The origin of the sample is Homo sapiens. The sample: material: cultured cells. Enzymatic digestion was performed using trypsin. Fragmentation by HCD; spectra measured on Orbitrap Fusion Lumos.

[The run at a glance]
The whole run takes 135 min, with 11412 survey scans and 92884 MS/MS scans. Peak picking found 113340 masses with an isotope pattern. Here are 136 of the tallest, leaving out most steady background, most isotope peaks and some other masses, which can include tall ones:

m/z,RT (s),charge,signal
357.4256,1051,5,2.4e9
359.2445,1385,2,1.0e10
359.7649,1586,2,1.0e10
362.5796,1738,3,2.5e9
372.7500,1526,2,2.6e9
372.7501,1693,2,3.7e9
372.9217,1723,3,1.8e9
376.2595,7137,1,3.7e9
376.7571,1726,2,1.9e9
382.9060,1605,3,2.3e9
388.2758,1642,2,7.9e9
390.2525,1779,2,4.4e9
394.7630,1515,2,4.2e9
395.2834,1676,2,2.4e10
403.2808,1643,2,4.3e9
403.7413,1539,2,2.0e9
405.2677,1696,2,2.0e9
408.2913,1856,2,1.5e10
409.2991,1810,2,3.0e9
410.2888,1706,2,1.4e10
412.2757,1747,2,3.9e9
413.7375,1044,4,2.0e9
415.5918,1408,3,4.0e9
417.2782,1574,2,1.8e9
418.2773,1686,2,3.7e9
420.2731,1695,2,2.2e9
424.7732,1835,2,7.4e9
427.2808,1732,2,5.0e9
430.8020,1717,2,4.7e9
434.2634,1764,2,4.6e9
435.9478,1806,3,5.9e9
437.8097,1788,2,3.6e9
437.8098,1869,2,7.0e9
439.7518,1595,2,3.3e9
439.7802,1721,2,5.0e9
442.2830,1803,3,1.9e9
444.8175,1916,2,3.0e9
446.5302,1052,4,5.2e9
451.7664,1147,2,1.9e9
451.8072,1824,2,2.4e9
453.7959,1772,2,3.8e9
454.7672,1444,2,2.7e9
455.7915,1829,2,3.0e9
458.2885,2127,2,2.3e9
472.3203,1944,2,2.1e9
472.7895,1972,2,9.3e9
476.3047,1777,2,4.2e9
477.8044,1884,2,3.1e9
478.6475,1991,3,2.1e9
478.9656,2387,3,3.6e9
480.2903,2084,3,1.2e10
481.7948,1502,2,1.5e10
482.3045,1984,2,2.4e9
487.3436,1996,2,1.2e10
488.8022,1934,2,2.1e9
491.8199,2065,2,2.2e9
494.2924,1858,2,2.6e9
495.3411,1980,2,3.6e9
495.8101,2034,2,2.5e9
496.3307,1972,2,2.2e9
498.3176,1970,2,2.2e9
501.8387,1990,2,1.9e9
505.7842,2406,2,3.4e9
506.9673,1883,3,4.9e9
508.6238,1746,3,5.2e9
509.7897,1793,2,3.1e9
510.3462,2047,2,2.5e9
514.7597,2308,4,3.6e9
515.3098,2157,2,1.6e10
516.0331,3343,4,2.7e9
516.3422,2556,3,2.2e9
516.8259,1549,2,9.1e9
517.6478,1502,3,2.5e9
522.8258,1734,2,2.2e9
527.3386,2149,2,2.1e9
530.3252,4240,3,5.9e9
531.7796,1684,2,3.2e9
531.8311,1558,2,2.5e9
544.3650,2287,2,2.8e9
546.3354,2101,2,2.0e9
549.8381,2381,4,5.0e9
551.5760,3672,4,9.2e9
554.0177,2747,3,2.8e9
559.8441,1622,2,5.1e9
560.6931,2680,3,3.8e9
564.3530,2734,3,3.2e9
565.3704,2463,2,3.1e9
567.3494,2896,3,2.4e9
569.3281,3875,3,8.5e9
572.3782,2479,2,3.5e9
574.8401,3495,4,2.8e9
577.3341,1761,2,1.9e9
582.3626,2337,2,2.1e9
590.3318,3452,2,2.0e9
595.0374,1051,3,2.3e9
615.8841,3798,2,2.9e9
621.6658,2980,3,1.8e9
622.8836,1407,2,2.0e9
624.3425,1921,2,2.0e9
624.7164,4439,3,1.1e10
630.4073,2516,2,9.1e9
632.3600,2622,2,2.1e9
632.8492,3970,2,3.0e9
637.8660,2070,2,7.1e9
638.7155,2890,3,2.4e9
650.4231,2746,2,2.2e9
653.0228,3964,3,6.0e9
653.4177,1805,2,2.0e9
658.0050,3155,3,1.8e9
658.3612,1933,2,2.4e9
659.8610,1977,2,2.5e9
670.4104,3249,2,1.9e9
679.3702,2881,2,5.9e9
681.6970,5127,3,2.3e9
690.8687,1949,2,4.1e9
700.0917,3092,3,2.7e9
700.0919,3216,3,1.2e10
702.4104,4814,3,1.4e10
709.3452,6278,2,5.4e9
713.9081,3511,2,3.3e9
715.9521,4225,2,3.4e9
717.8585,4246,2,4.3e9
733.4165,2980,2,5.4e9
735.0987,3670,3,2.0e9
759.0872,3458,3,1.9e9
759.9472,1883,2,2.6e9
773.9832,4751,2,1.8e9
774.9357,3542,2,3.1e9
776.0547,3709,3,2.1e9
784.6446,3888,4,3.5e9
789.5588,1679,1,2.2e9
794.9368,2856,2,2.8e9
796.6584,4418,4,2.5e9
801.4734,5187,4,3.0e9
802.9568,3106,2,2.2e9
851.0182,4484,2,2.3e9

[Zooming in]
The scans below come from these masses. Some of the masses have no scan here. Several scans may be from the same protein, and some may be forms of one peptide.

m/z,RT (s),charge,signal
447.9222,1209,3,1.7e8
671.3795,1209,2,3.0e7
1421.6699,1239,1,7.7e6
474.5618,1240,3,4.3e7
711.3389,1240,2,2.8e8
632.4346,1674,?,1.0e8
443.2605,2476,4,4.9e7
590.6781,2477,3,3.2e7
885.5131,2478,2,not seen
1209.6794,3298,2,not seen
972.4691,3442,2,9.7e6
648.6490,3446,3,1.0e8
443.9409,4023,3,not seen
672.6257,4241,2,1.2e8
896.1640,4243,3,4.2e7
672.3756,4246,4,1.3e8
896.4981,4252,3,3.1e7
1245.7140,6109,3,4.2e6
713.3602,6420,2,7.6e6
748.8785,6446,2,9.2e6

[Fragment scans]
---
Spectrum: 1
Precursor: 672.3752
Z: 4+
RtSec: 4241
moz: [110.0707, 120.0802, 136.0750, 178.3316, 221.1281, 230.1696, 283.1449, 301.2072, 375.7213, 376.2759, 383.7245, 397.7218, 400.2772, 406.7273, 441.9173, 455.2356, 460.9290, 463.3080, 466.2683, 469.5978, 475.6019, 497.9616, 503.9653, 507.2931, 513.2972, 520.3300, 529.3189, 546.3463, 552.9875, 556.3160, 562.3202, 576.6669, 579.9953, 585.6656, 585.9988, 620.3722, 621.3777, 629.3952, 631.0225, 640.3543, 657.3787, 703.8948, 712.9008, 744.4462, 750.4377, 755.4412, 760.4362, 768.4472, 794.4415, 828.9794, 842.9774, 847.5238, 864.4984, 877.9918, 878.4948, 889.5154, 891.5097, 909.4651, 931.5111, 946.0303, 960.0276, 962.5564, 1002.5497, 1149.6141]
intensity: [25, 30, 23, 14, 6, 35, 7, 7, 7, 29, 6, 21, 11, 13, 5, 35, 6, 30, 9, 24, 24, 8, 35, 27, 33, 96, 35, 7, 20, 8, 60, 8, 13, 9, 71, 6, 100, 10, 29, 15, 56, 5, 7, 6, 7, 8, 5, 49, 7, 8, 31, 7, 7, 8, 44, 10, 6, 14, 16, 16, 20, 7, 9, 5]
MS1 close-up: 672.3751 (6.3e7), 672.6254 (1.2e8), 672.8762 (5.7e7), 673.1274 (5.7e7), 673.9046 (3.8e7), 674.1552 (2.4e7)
Peak labels:
- y1+, 376.2759
- y2+, 463.3080
- y3+, 520.3300
- y4+, 621.3777
- y5+, 768.4472
- y6+, 931.5111
- y7+, 1002.5497
- y8+, 1149.6141
- y12++, 889.5154
- b1+, 301.2072
- b2+, 400.2772
- b3+, 529.3189
- b4+, 657.3787
- b5+, 794.4415
- b5++, 397.7218
- b6+, 909.4651
- b6++, 455.2356
- b8+++, 441.9173
- b9++, 712.9008
- b9+++, 475.6019
- b10+++, 513.2972
- b11++, 842.9774
- b11+++, 562.3202
- b12++, 878.4948
- b12+++, 585.9988
- b13++, 960.0276
- b13+++, 640.3543
- y5-H2O+, 750.4377
- y5-H2O++, 375.7213
- b9-H2O++, 703.8948
- b10-H2O++, 760.4362
- H immonium, 110.0707
- F immonium, 120.0802
- Y immonium, 136.0750
- tag ion, 230.1696
Best match: [TMT6plex]-AVEQHN[Deamidated]GK[TMT6plex]TIFAYFTGSK[TMT6plex]
Match confidence: near certain
Source protein: Thioredoxin domain-containing protein 17 (TXNDC17, Q9BRA2)

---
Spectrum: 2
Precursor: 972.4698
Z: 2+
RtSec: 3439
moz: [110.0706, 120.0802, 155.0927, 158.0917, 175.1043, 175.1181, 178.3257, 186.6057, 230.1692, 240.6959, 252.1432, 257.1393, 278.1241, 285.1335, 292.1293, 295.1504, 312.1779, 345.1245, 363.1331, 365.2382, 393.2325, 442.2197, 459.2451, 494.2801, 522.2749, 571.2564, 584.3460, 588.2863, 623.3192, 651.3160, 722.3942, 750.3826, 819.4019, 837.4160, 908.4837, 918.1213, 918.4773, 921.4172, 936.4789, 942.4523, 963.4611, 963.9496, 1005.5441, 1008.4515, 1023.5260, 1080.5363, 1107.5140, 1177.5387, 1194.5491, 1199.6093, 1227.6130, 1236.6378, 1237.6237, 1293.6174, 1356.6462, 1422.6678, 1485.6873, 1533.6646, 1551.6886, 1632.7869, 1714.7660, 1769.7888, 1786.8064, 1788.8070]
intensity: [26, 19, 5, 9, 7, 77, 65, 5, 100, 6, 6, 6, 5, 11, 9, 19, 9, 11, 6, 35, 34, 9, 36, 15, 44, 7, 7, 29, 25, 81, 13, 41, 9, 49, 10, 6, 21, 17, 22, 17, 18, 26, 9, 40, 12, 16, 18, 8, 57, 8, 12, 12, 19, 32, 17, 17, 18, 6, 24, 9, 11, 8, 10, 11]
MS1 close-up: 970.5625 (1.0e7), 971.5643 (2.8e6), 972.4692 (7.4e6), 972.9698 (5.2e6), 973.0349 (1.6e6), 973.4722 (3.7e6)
Peak labels:
- y1+, 175.1181
- y2+, 312.1779
- y3+, 459.2451
- y4+, 588.2863
- y7+, 921.4172
- y8+, 1008.4515
- y9+, 1107.5140
- y10+, 1194.5491
- y11+, 1293.6174
- y12+, 1422.6678
- y13+, 1551.6886
- b1+, 393.2325
- b2+, 522.2749
- b3+, 651.3160
- b4+, 750.3826
- b5+, 837.4160
- b6+, 936.4789
- b7+, 1023.5260
- b8+, 1080.5363
- b9+, 1227.6130
- b10+, 1356.6462
- b11+, 1485.6873
- y1-NH3+, 158.0917
- y2-NH3+, 295.1504
- y3-NH3+, 442.2197
- y4-NH3+, 571.2564
- b5-H2O+, 819.4019
- b6-H2O+, 918.4773
- a1+, 365.2382
- a2+, 494.2801
- a3+, 623.3192
- a4+, 722.3942
- a6+, 908.4837
- a9+, 1199.6093
- parent-H2O++, 963.4611
- parent-NH3++, 963.9496
- FH-CO internal, 257.1393
- FH internal, 285.1335
- SGF internal, 292.1293
- H immonium, 110.0706
- F immonium, 120.0802
- tag ion, 230.1692
Best match: [TMT6plex]-YEEVSVSGFEEFHR
Match confidence: near certain
Source protein: Thioredoxin domain-containing protein 17 (TXNDC17, Q9BRA2)

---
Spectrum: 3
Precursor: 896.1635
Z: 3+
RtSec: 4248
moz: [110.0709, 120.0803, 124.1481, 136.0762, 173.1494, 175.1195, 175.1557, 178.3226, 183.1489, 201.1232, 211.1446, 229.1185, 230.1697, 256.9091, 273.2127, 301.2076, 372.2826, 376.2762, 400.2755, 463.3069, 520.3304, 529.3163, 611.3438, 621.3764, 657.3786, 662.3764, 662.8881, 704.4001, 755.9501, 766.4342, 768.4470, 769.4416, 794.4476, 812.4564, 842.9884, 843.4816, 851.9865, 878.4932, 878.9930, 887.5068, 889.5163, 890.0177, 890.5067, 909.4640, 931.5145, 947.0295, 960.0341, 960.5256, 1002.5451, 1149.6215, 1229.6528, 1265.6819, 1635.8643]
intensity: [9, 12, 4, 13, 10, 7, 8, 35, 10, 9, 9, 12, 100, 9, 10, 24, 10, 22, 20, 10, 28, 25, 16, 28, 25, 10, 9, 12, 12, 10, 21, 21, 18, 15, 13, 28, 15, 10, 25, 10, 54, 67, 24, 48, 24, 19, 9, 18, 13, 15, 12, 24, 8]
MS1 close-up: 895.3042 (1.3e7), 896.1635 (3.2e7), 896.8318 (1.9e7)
Same neutral mass as scan 1, at another charge and at about the same time. Shared peaks include that scan's y2+, y3+, y4+, y5+, y6+, y7+, y8+ and y12++.
Peak labels:
- y1+, 376.2762
- y2+, 463.3069
- y3+, 520.3304
- y4+, 621.3764
- y5+, 768.4470
- y6+, 931.5145
- y7+, 1002.5451
- y8+, 1149.6215
- y12++, 889.5163
- y13++, 947.0295
- b1+, 301.2076
- b2+, 400.2755
- b3+, 529.3163
- b4+, 657.3786
- b6+, 909.4640
- b8++, 662.3764
- b10++, 769.4416
- b12++, 878.4932
- b13++, 960.0341
- a1+, 273.2127
- a2+, 372.2826
- VE-CO internal, 201.1232
- VE internal, 229.1185
- H immonium, 110.0709
- F immonium, 120.0803
- Y immonium, 136.0762
- tag ion, 230.1697
- y12++ isotope, 890.0177
Best match: [TMT6plex]-AVEQHN[Deamidated]GK[TMT6plex]TIFAYFTGSK[TMT6plex]
Match confidence: near certain
Source protein: Thioredoxin domain-containing protein 17 (TXNDC17, Q9BRA2)

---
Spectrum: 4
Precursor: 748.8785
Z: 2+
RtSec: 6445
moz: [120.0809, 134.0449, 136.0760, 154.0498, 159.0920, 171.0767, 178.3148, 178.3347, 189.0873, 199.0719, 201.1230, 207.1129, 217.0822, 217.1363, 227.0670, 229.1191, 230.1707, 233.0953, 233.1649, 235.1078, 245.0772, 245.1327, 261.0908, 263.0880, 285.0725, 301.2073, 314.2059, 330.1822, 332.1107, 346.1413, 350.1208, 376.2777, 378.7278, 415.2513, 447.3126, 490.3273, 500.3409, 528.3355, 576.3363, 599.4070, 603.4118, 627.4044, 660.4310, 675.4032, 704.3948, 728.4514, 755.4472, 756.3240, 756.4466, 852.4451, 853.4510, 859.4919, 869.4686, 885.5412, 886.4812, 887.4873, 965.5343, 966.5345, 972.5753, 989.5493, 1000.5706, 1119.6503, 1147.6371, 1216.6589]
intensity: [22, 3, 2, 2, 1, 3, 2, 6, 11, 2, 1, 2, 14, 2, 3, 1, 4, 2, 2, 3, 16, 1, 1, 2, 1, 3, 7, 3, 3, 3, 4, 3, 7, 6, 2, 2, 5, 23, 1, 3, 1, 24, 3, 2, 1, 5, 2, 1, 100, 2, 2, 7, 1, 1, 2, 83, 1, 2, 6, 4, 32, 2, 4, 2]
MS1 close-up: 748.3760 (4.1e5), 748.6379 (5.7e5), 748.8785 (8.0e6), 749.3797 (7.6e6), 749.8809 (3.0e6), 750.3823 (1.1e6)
Peak labels:
- y1+, 134.0449
- y2+, 263.0880
- y3+, 350.1208
- b1+, 301.2073
- b2+, 415.2513
- b3+, 528.3355
- b4+, 627.4044
- b5+, 756.4466
- b6+, 887.4873
- b7+, 1000.5706
- b8+, 1147.6371
- y2-H2O+, 245.0772
- y3-H2O+, 332.1107
- b6-H2O+, 869.4686
- b9-H2O+, 1216.6589
- a3+, 500.3409
- a4+, 599.4070
- a5+, 728.4514
- a6+, 859.4919
- a7+, 972.5753
- a8+, 1119.6503
- SE-CO internal, 189.0873
- SE-H2O internal, 199.0719
- VE-CO internal, 201.1230
- FS-CO internal, 207.1129
- SE internal, 217.0822
- ML-CO internal, 217.1363
- VE internal, 229.1191
- EM-CO internal, 233.0953
- FS internal, 235.1078
- ML internal, 245.1327
- EM internal, 261.0908
- F immonium, 120.0809
- tag ion, 230.1707
Best match: [TMT6plex]-ANLVEMLFSED
Match confidence: near certain
Source protein: Thioredoxin domain-containing protein 17 (TXNDC17, Q9BRA2)

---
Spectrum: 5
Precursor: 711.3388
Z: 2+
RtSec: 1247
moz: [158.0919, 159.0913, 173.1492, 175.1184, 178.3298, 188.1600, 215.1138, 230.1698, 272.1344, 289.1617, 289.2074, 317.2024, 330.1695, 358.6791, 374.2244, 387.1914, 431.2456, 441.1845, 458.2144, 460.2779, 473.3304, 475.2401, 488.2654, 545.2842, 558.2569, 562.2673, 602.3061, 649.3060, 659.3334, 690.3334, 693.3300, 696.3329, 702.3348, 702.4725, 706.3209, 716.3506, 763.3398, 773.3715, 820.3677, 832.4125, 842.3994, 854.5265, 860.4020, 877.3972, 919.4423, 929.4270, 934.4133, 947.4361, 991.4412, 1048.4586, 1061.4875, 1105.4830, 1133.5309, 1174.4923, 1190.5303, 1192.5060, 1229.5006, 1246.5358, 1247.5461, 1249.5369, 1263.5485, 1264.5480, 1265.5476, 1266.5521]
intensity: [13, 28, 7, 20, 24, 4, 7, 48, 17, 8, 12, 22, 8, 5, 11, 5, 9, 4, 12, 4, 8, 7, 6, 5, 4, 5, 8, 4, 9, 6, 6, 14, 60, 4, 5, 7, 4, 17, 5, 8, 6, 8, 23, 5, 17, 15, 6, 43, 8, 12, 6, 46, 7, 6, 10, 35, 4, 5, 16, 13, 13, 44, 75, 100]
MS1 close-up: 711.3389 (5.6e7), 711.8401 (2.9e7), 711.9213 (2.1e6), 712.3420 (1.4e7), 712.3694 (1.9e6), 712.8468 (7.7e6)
Peak labels:
- y1+, 175.1184
- y3+, 289.1617
- y4+, 475.2401
- y5+, 562.2673
- y6+, 649.3060
- y7+, 706.3209
- y8+, 763.3398
- y9+, 820.3677
- y10+, 877.3972
- y11+, 934.4133
- y12+, 991.4412
- y13+, 1048.4586
- y14+, 1105.4830
- b1+, 317.2024
- b2+, 374.2244
- b3+, 431.2456
- b4+, 488.2654
- b5+, 545.2842
- b6+, 602.3061
- b7+, 659.3334
- b8+, 716.3506
- b9+, 773.3715
- b10+, 860.4020
- b11+, 947.4361
- b12+, 1133.5309
- b13+, 1190.5303
- b14+, 1247.5461
- y1-NH3+, 158.0919
- y2-NH3+, 215.1138
- y3-NH3+, 272.1344
- y4-NH3+, 458.2144
- b10-H2O+, 842.3994
- b11-H2O+, 929.4270
- a1+, 289.2074
- a10+, 832.4125
- a11+, 919.4423
- parent-H2O++, 702.3348
- W immonium, 159.0913
- tag ion, 230.1698
Best match: [TMT6plex]-SGGGGGGGGSSWGGR
Match confidence: near certain
Source protein: Heterogeneous nuclear ribonucleoprotein A0 (HNRNPA0, Q13151)

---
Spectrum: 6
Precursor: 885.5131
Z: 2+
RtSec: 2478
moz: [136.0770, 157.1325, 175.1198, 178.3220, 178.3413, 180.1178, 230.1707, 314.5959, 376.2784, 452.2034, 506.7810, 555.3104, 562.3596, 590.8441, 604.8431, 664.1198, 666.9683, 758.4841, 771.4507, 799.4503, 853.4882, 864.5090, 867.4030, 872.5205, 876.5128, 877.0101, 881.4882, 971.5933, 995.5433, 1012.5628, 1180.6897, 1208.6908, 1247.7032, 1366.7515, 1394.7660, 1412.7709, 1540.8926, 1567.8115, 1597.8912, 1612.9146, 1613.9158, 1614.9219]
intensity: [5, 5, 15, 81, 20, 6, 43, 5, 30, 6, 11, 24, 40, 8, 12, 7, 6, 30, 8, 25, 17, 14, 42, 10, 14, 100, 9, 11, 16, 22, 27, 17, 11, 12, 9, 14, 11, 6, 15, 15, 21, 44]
Peak labels:
- y1+, 376.2784
- y2+, 562.3596
- y4+, 758.4841
- y5+, 872.5205
- y6+, 971.5933
- y8+, 1247.7032
- b4+, 799.4503
- b6+, 1012.5628
- b6++, 506.7810
- b7++, 555.3104
- b8+, 1208.6908
- b8++, 604.8431
- b9+, 1394.7660
- b5-NH3+, 881.4882
- b6-NH3+, 995.5433
- a4+, 771.4507
- a8+, 1180.6897
- parent-H2O++, 876.5128
- parent-NH3++, 877.0101
- tag ion, 230.1707
Best match: [TMT6plex]-HRFEVNPVWK[TMT6plex]
Match confidence: near certain
Source protein: CTP synthase 1 (CTPS1, P17812)

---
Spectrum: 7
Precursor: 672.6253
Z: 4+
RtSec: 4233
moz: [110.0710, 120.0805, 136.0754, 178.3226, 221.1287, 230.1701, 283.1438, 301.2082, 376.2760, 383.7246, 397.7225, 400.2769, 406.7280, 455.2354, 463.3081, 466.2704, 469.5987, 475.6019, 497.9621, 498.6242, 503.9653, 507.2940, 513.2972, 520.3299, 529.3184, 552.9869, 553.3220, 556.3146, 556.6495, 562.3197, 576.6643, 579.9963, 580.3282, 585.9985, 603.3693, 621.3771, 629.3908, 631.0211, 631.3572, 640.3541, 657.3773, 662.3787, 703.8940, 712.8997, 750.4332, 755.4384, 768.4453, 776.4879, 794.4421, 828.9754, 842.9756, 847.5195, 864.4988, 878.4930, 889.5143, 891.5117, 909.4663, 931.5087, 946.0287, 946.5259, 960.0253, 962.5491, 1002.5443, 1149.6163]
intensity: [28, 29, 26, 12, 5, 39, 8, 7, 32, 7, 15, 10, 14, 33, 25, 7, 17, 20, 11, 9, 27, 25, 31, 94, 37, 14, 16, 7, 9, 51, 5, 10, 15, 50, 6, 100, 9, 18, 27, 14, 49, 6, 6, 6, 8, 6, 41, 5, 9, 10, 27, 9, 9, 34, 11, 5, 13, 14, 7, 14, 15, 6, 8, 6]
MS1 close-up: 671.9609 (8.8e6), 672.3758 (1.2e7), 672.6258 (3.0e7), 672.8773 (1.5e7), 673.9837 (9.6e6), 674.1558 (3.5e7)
Peak labels:
- y1+, 376.2760
- y2+, 463.3081
- y3+, 520.3299
- y4+, 621.3771
- y5+, 768.4453
- y6+, 931.5087
- y7+, 1002.5443
- y8+, 1149.6163
- y12++, 889.5143
- b1+, 301.2082
- b2+, 400.2769
- b3+, 529.3184
- b4+, 657.3773
- b5+, 794.4421
- b5++, 397.7225
- b6+, 909.4663
- b6++, 455.2354
- b8++, 662.3787
- b9++, 712.8997
- b9+++, 475.6019
- b10+++, 513.2972
- b11++, 842.9756
- b11+++, 562.3197
- b12++, 878.4930
- b12+++, 585.9985
- b13++, 960.0253
- b13+++, 640.3541
- y4-H2O+, 603.3693
- y5-H2O+, 750.4332
- b9-H2O++, 703.8940
- N[Deamidated]GK[TMT6plex]T internal, 631.3572
- H immonium, 110.0710
- F immonium, 120.0805
- Y immonium, 136.0754
- tag ion, 230.1701
Best match: [TMT6plex]-AVEQHN[Deamidated]GK[TMT6plex]TIFAYFTGSK[TMT6plex] via the M+1 peak
Match confidence: very likely
Source protein: Thioredoxin domain-containing protein 17 (TXNDC17, Q9BRA2)

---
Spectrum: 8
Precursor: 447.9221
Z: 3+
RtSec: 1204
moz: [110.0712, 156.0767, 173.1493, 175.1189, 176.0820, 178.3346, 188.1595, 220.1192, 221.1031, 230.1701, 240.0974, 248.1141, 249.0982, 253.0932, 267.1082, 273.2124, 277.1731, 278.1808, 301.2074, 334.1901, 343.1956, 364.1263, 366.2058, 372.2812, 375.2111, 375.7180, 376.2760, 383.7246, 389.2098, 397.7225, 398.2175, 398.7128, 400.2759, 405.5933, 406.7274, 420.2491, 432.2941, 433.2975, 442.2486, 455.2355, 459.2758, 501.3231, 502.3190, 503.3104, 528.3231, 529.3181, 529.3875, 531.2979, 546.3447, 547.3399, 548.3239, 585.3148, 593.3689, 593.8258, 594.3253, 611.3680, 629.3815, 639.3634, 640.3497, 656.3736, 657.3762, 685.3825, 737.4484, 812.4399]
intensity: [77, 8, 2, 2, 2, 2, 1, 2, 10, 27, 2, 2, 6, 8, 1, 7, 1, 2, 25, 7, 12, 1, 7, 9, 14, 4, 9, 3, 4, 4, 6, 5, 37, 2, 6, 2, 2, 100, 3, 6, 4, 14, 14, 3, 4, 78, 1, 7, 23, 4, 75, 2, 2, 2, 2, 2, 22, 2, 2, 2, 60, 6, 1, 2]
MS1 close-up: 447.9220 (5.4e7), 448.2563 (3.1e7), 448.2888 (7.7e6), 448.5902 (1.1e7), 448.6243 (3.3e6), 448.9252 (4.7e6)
Against scan 3, this peptide measures about 1344.72 Da lighter. Recurring here: that scan's b1+, b2+, b3+, b4+ and y1+.
Peak labels:
- y1+, 376.2760
- y2+, 433.2975
- y3+, 548.3239
- y4+, 685.3825
- y4++, 343.1956
- b1+, 301.2074
- b2+, 400.2759
- b3+, 529.3181
- b4+, 657.3762
- b5++, 397.7225
- b6++, 455.2355
- y3-NH3+, 531.2979
- y5-NH3++, 398.7128
- b4-H2O+, 639.3634
- b4-NH3+, 640.3497
- b5-NH3++, 389.2098
- a1+, 273.2124
- a2+, 372.2812
- a3+, 501.3231
- a4+, 629.3815
- parent-NH3+++, 442.2486
- HN[Deamidated] internal, 253.0932
- H immonium, 110.0712
- tag ion, 230.1701
Best match: [TMT6plex]-AVEQHN[Deamidated]GK[TMT6plex]
Match confidence: near certain
Source protein: Thioredoxin domain-containing protein 17 (TXNDC17, Q9BRA2)

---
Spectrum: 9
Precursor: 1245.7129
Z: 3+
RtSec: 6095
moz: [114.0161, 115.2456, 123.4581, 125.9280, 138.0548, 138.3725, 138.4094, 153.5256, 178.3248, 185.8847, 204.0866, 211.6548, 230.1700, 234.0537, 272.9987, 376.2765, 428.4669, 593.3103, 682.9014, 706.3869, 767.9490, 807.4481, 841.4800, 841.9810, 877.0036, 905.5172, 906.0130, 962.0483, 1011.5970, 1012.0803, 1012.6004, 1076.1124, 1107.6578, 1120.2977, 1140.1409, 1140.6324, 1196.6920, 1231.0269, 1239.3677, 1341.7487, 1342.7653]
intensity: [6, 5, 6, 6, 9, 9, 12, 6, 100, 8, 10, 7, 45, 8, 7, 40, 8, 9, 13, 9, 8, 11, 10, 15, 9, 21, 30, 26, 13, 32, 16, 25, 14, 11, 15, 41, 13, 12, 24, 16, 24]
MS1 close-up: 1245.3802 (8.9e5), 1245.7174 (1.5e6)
Peak labels: -
Best match: unassigned

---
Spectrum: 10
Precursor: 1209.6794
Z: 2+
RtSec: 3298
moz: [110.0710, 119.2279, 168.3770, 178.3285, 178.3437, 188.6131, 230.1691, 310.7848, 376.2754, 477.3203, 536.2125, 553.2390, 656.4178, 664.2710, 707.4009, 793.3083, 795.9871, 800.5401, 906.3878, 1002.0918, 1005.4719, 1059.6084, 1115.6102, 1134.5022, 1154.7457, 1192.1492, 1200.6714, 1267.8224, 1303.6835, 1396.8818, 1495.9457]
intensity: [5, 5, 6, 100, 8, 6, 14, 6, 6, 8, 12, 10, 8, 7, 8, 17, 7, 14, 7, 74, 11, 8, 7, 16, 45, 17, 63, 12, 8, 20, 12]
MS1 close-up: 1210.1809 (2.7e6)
Peak labels: -
Best match: no confident match

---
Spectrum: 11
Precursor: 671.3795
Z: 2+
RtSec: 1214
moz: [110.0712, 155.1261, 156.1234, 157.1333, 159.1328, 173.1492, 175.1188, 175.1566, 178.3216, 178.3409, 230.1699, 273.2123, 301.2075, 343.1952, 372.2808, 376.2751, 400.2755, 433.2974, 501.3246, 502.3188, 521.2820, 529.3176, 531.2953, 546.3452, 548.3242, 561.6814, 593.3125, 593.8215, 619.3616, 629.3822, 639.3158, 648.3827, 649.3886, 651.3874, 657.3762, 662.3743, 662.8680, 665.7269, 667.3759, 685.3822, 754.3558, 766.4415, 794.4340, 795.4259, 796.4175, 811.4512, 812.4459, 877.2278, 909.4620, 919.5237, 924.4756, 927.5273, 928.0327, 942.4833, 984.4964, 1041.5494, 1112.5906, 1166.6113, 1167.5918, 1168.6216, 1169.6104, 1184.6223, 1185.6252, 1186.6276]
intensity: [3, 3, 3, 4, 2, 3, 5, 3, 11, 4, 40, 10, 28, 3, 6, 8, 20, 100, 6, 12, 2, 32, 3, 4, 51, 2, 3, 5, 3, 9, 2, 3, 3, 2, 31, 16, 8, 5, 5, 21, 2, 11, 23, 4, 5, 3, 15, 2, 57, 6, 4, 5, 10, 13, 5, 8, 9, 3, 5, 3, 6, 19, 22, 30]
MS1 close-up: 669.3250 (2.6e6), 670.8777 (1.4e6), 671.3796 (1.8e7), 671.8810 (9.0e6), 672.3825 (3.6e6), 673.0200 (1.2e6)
The same neutral mass as scan 8, in a different charge state and at about the same time. The peaks in common include that scan's b2+, b3+, b4+, y1+, y2+, y3+, y4+ and y4++.
Peak labels:
- y1+, 376.2751
- y2+, 433.2974
- y3+, 548.3242
- y4+, 685.3822
- y4++, 343.1952
- y6+, 942.4833
- y7+, 1041.5494
- y7++, 521.2820
- b1+, 301.2075
- b2+, 400.2755
- b3+, 529.3176
- b4+, 657.3762
- b5+, 794.4340
- b6+, 909.4620
- y3-NH3+, 531.2953
- y4-H2O+, 667.3759
- y5-NH3+, 796.4175
- y6-H2O+, 924.4756
- a1+, 273.2123
- a2+, 372.2808
- a3+, 501.3246
- a4+, 629.3822
- a5+, 766.4415
- parent-H2O++, 662.3743
- parent-NH3++, 662.8680
- H immonium, 110.0712
- tag ion, 230.1699
Best match: [TMT6plex]-AVEQHN[Deamidated]GK[TMT6plex]
Match confidence: near certain
Source protein: Thioredoxin domain-containing protein 17 (TXNDC17, Q9BRA2)

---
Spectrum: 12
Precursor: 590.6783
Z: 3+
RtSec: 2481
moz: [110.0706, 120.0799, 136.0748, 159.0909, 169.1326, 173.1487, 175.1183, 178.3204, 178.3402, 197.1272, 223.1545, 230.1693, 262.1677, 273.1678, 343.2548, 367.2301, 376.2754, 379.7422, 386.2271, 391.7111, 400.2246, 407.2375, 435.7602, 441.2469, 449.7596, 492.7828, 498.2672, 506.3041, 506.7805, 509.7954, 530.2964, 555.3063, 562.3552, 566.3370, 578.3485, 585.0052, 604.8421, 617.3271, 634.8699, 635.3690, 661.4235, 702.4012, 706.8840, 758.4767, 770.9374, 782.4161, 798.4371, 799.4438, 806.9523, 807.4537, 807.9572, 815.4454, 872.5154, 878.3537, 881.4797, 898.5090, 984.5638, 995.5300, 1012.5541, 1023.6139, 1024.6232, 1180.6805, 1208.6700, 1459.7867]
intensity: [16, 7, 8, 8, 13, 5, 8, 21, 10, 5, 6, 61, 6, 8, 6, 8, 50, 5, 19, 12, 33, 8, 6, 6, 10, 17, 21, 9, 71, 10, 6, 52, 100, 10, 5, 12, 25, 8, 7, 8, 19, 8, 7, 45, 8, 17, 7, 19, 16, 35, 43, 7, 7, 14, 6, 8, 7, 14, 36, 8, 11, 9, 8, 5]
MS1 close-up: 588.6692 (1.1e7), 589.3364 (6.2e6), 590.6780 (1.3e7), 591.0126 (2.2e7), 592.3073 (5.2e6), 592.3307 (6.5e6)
The same neutral mass as scan 6, in a different charge state and at about the same time. Recurring here: scan 6's b6++, b7++, b8+, b8++, y1+, y2+, y4+ and y5+.
Peak labels:
- y1+, 376.2754
- y2+, 562.3552
- y3+, 661.4235
- y4+, 758.4767
- y4++, 379.7422
- y5+, 872.5154
- y9++, 702.4012
- b1+, 367.2301
- b2++, 262.1677
- b4+, 799.4438
- b4++, 400.2246
- b5+, 898.5090
- b5++, 449.7596
- b6+, 1012.5541
- b6++, 506.7805
- b7++, 555.3063
- b8+, 1208.6700
- b8++, 604.8421
- y2-NH3++, 273.1678
- b2-NH3+, 506.3041
- b4-NH3+, 782.4161
- b4-NH3++, 391.7111
- b5-NH3+, 881.4797
- b5-NH3++, 441.2469
- b6-NH3+, 995.5300
- b6-NH3++, 498.2672
- a6+, 984.5638
- a8+, 1180.6805
- parent-NH3+++, 585.0052
- PV-CO internal, 169.1326
- PV internal, 197.1272
- H immonium, 110.0706
- F immonium, 120.0799
- W immonium, 159.0909
- tag ion, 230.1693
Best match: [TMT6plex]-HRFEVNPVWK[TMT6plex]
Match confidence: near certain
Source protein: CTP synthase 1 (CTPS1, P17812)

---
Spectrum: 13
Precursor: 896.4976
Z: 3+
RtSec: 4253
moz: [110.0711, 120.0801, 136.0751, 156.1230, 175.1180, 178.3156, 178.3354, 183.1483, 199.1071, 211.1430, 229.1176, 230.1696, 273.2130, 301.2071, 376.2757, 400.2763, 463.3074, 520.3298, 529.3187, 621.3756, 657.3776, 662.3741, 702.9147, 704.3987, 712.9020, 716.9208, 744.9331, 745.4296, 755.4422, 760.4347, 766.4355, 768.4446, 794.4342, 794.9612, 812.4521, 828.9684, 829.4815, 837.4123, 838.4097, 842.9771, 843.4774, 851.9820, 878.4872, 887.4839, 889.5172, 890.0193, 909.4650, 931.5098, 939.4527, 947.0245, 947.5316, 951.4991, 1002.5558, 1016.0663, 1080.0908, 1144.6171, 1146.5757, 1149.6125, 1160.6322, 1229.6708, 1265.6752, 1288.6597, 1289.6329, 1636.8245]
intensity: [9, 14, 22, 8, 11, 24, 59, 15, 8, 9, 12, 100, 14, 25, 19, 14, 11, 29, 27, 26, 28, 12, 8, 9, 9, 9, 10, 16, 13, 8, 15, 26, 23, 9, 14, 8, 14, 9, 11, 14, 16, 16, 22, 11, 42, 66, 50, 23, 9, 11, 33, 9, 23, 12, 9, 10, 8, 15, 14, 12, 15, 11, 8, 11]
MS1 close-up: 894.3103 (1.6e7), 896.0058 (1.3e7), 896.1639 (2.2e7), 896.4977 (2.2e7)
Peak labels:
- y1+, 376.2757
- y2+, 463.3074
- y3+, 520.3298
- y4+, 621.3756
- y5+, 768.4446
- y6+, 931.5098
- y8+, 1149.6125
- y12++, 889.5172
- y13++, 947.0245
- b1+, 301.2071
- b2+, 400.2763
- b3+, 529.3187
- b4+, 657.3776
- b5+, 794.4342
- b6+, 909.4650
- b8++, 662.3741
- b9++, 712.9020
- b11++, 842.9771
- b12++, 878.4872
- b10-H2O++, 760.4347
- a1+, 273.2130
- VE internal, 229.1176
- H immonium, 110.0711
- F immonium, 120.0801
- Y immonium, 136.0751
- tag ion, 230.1696
- b11++ isotope, 843.4774
- y12++ isotope, 890.0193
- y13++ isotope, 947.5316
Best match: [TMT6plex]-AVEQHN[Deamidated]GK[TMT6plex]TIFAYFTGSK[TMT6plex] via the M+1 peak
Match confidence: very likely
Source protein: Thioredoxin domain-containing protein 17 (TXNDC17, Q9BRA2)

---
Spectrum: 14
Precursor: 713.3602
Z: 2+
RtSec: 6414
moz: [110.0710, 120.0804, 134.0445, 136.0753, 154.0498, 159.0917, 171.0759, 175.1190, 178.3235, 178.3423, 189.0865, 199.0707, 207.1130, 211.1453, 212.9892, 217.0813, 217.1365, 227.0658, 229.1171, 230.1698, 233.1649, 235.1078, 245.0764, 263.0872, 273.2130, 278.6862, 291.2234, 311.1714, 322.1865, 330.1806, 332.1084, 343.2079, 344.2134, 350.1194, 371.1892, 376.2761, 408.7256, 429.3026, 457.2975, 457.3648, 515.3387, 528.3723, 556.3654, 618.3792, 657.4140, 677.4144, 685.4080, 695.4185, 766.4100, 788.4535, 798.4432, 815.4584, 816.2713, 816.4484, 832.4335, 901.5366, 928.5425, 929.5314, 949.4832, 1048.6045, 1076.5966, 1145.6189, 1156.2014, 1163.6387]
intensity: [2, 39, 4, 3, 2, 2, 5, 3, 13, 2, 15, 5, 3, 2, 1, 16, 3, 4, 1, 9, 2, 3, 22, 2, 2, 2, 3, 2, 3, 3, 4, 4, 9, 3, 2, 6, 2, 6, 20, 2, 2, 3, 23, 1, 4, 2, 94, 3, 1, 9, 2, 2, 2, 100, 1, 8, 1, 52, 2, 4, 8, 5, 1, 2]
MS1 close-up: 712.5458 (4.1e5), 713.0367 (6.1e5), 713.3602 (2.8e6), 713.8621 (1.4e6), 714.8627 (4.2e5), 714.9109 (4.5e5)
Against scan 4, this peptide measures about 71.04 Da lighter. Recurring here: scan 4's y1+, y2+ and y3+. Moved by the same mass: that scan's b2+ to 344.2134 (b1+ here), b3+ to 457.2975 (b2+ here), b4+ to 556.3654 (b3+ here), b5+ to 685.4080 (b4+ here), b6+ to 816.4484 (b5+ here).
Peak labels:
- y1+, 134.0445
- y2+, 263.0872
- y3+, 350.1194
- b1+, 344.2134
- b2+, 457.2975
- b3+, 556.3654
- b4+, 685.4080
- b5+, 816.4484
- b6+, 929.5314
- b7+, 1076.5966
- b8+, 1163.6387
- y2-H2O+, 245.0764
- y3-H2O+, 332.1084
- b5-H2O+, 798.4432
- b8-H2O+, 1145.6189
- a2+, 429.3026
- a3+, 528.3723
- a4+, 657.4140
- a5+, 788.4535
- a6+, 901.5366
- a7+, 1048.6045
- SE-CO internal, 189.0865
- SE-H2O internal, 199.0707
- FS-CO internal, 207.1130
- SE internal, 217.0813
- VE internal, 229.1171
- FS internal, 235.1078
- F immonium, 120.0804
- tag ion, 230.1698
Best match: [TMT6plex]-NLVEMLFSED
Match confidence: near certain
Source protein: Thioredoxin domain-containing protein 17 (TXNDC17, Q9BRA2)

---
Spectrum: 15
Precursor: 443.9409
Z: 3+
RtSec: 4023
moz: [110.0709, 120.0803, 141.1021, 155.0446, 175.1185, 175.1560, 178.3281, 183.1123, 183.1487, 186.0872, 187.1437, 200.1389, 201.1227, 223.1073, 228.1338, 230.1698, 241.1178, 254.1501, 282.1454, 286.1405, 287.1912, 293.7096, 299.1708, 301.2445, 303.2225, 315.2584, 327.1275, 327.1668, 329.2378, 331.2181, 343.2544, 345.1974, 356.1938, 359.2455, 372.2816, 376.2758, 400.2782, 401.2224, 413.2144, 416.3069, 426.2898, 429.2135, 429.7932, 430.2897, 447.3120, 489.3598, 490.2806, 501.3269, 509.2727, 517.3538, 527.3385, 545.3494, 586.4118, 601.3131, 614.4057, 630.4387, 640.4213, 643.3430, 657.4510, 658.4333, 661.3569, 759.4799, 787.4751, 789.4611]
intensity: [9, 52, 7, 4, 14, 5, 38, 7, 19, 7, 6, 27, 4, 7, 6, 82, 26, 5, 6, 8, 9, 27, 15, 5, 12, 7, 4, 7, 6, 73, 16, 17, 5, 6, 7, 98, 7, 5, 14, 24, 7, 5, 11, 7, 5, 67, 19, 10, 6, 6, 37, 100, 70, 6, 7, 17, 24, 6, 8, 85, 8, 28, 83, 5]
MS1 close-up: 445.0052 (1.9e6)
Peak labels:
- y1+, 376.2758
- y2+, 489.3598
- y3+, 586.4118
- y3++, 293.7096
- y4+, 657.4510
- b2+, 228.1338
- b3+, 356.1938
- b4+, 413.2144
- y1-NH3+, 359.2455
- y4-NH3+, 640.4213
- b5-NH3+, 509.2727
- a2+, 200.1389
- IQG internal, 299.1708
- F immonium, 120.0803
- tag ion, 230.1698
Best match: NIQGLFAPLK[TMT6plex]
Match confidence: near certain
Source protein: Proteasome maturation protein (POMP, Q9Y244)

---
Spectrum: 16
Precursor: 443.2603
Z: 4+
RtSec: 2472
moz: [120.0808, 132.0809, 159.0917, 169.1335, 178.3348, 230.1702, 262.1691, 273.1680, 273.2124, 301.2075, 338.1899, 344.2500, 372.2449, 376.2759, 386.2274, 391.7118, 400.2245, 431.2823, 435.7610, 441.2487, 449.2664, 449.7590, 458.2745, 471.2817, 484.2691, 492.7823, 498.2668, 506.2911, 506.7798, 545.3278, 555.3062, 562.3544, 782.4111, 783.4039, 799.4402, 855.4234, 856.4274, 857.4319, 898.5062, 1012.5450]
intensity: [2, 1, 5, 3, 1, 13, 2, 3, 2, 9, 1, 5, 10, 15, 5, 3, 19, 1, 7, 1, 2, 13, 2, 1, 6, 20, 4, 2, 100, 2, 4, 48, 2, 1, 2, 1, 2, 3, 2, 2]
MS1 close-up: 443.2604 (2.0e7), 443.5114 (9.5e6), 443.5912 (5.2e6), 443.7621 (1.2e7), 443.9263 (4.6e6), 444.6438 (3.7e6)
The same neutral mass as scan 6, at another charge and at about the same time. Shared peaks include scan 6's b4+, b6+, b6++, b7++, y1+ and y2+.
Peak labels:
- y1+, 376.2759
- y2+, 562.3544
- b2++, 262.1691
- b4+, 799.4402
- b4++, 400.2245
- b5+, 898.5062
- b5++, 449.7590
- b6+, 1012.5450
- b6++, 506.7798
- b6+++, 338.1899
- b7++, 555.3062
- y2-NH3+, 545.3278
- y2-NH3++, 273.1680
- b4-NH3+, 782.4111
- b4-NH3++, 391.7118
- b5-NH3++, 441.2487
- b6-NH3++, 498.2668
- F immonium, 120.0808
- W immonium, 159.0917
- tag ion, 230.1702
Best match: [TMT6plex]-HRFEVNPVWK[TMT6plex]
Match confidence: near certain
Source protein: CTP synthase 1 (CTPS1, P17812)

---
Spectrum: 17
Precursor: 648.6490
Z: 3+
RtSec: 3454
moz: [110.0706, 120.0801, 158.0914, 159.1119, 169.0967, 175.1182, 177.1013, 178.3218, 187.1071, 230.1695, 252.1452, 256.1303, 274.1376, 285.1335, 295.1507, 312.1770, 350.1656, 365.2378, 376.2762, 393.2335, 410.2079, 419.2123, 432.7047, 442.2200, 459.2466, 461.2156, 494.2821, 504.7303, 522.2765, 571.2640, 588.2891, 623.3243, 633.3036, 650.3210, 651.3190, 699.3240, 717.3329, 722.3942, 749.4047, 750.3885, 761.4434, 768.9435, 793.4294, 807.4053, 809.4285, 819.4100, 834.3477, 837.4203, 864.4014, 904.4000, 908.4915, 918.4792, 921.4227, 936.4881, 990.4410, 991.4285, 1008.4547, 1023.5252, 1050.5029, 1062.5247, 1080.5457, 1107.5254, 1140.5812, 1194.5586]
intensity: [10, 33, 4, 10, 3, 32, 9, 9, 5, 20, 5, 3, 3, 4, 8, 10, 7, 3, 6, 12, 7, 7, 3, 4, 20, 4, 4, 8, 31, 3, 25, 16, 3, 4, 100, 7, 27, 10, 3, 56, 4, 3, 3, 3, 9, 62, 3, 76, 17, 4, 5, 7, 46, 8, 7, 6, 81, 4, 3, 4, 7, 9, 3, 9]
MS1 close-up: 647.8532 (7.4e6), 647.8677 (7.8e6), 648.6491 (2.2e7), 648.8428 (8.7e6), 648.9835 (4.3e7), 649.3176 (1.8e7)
Same neutral mass as scan 2, in a different charge state and at about the same time. The peaks in common include scan 2's y1+, y2+, y3+, y4+, y7+, y8+, y9+ and y10+.
Peak labels:
- y1+, 175.1182
- y2+, 312.1770
- y3+, 459.2466
- y4+, 588.2891
- y5+, 717.3329
- y6+, 864.4014
- y6++, 432.7047
- y7+, 921.4227
- y7++, 461.2156
- y8+, 1008.4547
- y8++, 504.7303
- y9+, 1107.5254
- y10+, 1194.5586
- b1+, 393.2335
- b2+, 522.2765
- b3+, 651.3190
- b4+, 750.3885
- b5+, 837.4203
- b6+, 936.4881
- b7+, 1023.5252
- b8+, 1080.5457
- y1-NH3+, 158.0914
- y2-NH3+, 295.1507
- y3-NH3+, 442.2200
- y4-NH3+, 571.2640
- y5-H2O+, 699.3240
- y5-H2O++, 350.1656
- y7-NH3+, 904.4000
- y8-H2O+, 990.4410
- y8-NH3+, 991.4285
- b3-H2O+, 633.3036
- b5-H2O+, 819.4100
- b6-H2O+, 918.4792
- b8-H2O+, 1062.5247
- a1+, 365.2378
- a2+, 494.2821
- a3+, 623.3243
- a4+, 722.3942
- a5+, 809.4285
- a6+, 908.4915
- VS-CO internal, 159.1119
- VS-H2O internal, 169.0967
- VS internal, 187.1071
- SVS-H2O internal, 256.1303
- SVS internal, 274.1376
- FH internal, 285.1335
- H immonium, 110.0706
- F immonium, 120.0801
- tag ion, 230.1695
Best match: [TMT6plex]-YEEVSVSGFEEFHR
Match confidence: near certain
Source protein: Thioredoxin domain-containing protein 17 (TXNDC17, Q9BRA2)

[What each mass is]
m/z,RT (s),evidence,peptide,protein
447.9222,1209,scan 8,[TMT6plex]-AVEQHN[Deamidated]GK[TMT6plex],TXNDC17
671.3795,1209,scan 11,[TMT6plex]-AVEQHN[Deamidated]GK[TMT6plex],TXNDC17
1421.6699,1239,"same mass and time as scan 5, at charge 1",[TMT6plex]-SGGGGGGGGSSWGGR,HNRNPA0
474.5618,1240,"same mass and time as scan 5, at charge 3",[TMT6plex]-SGGGGGGGGSSWGGR,HNRNPA0
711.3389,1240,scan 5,[TMT6plex]-SGGGGGGGGSSWGGR,HNRNPA0
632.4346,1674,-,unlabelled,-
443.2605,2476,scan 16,[TMT6plex]-HRFEVNPVWK[TMT6plex],CTPS1
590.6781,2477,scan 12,[TMT6plex]-HRFEVNPVWK[TMT6plex],CTPS1
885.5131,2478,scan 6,[TMT6plex]-HRFEVNPVWK[TMT6plex],CTPS1
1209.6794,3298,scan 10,unlabelled,-
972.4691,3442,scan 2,[TMT6plex]-YEEVSVSGFEEFHR,TXNDC17
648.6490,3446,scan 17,[TMT6plex]-YEEVSVSGFEEFHR,TXNDC17
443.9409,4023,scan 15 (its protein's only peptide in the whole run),NIQGLFAPLK[TMT6plex],POMP (rests on one peptide)
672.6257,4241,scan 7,[TMT6plex]-AVEQHN[Deamidated]GK[TMT6plex]TIFAYFTGSK[TMT6plex] via the M+1 peak,TXNDC17
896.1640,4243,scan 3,[TMT6plex]-AVEQHN[Deamidated]GK[TMT6plex]TIFAYFTGSK[TMT6plex],TXNDC17
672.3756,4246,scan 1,[TMT6plex]-AVEQHN[Deamidated]GK[TMT6plex]TIFAYFTGSK[TMT6plex],TXNDC17
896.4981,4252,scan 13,[TMT6plex]-AVEQHN[Deamidated]GK[TMT6plex]TIFAYFTGSK[TMT6plex] via the M+1 peak,TXNDC17
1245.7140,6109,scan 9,unlabelled,-
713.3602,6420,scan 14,[TMT6plex]-NLVEMLFSED,TXNDC17
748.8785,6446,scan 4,[TMT6plex]-ANLVEMLFSED,TXNDC17

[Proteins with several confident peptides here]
- Scans 1, 2, 3, 4, 7, 8, 11, 13, 14 and 17: 5 peptides of Thioredoxin domain-containing protein 17 (TXNDC17, Q9BRA2). These scans cover residues 4-35 and 113-123 of its 123 residues.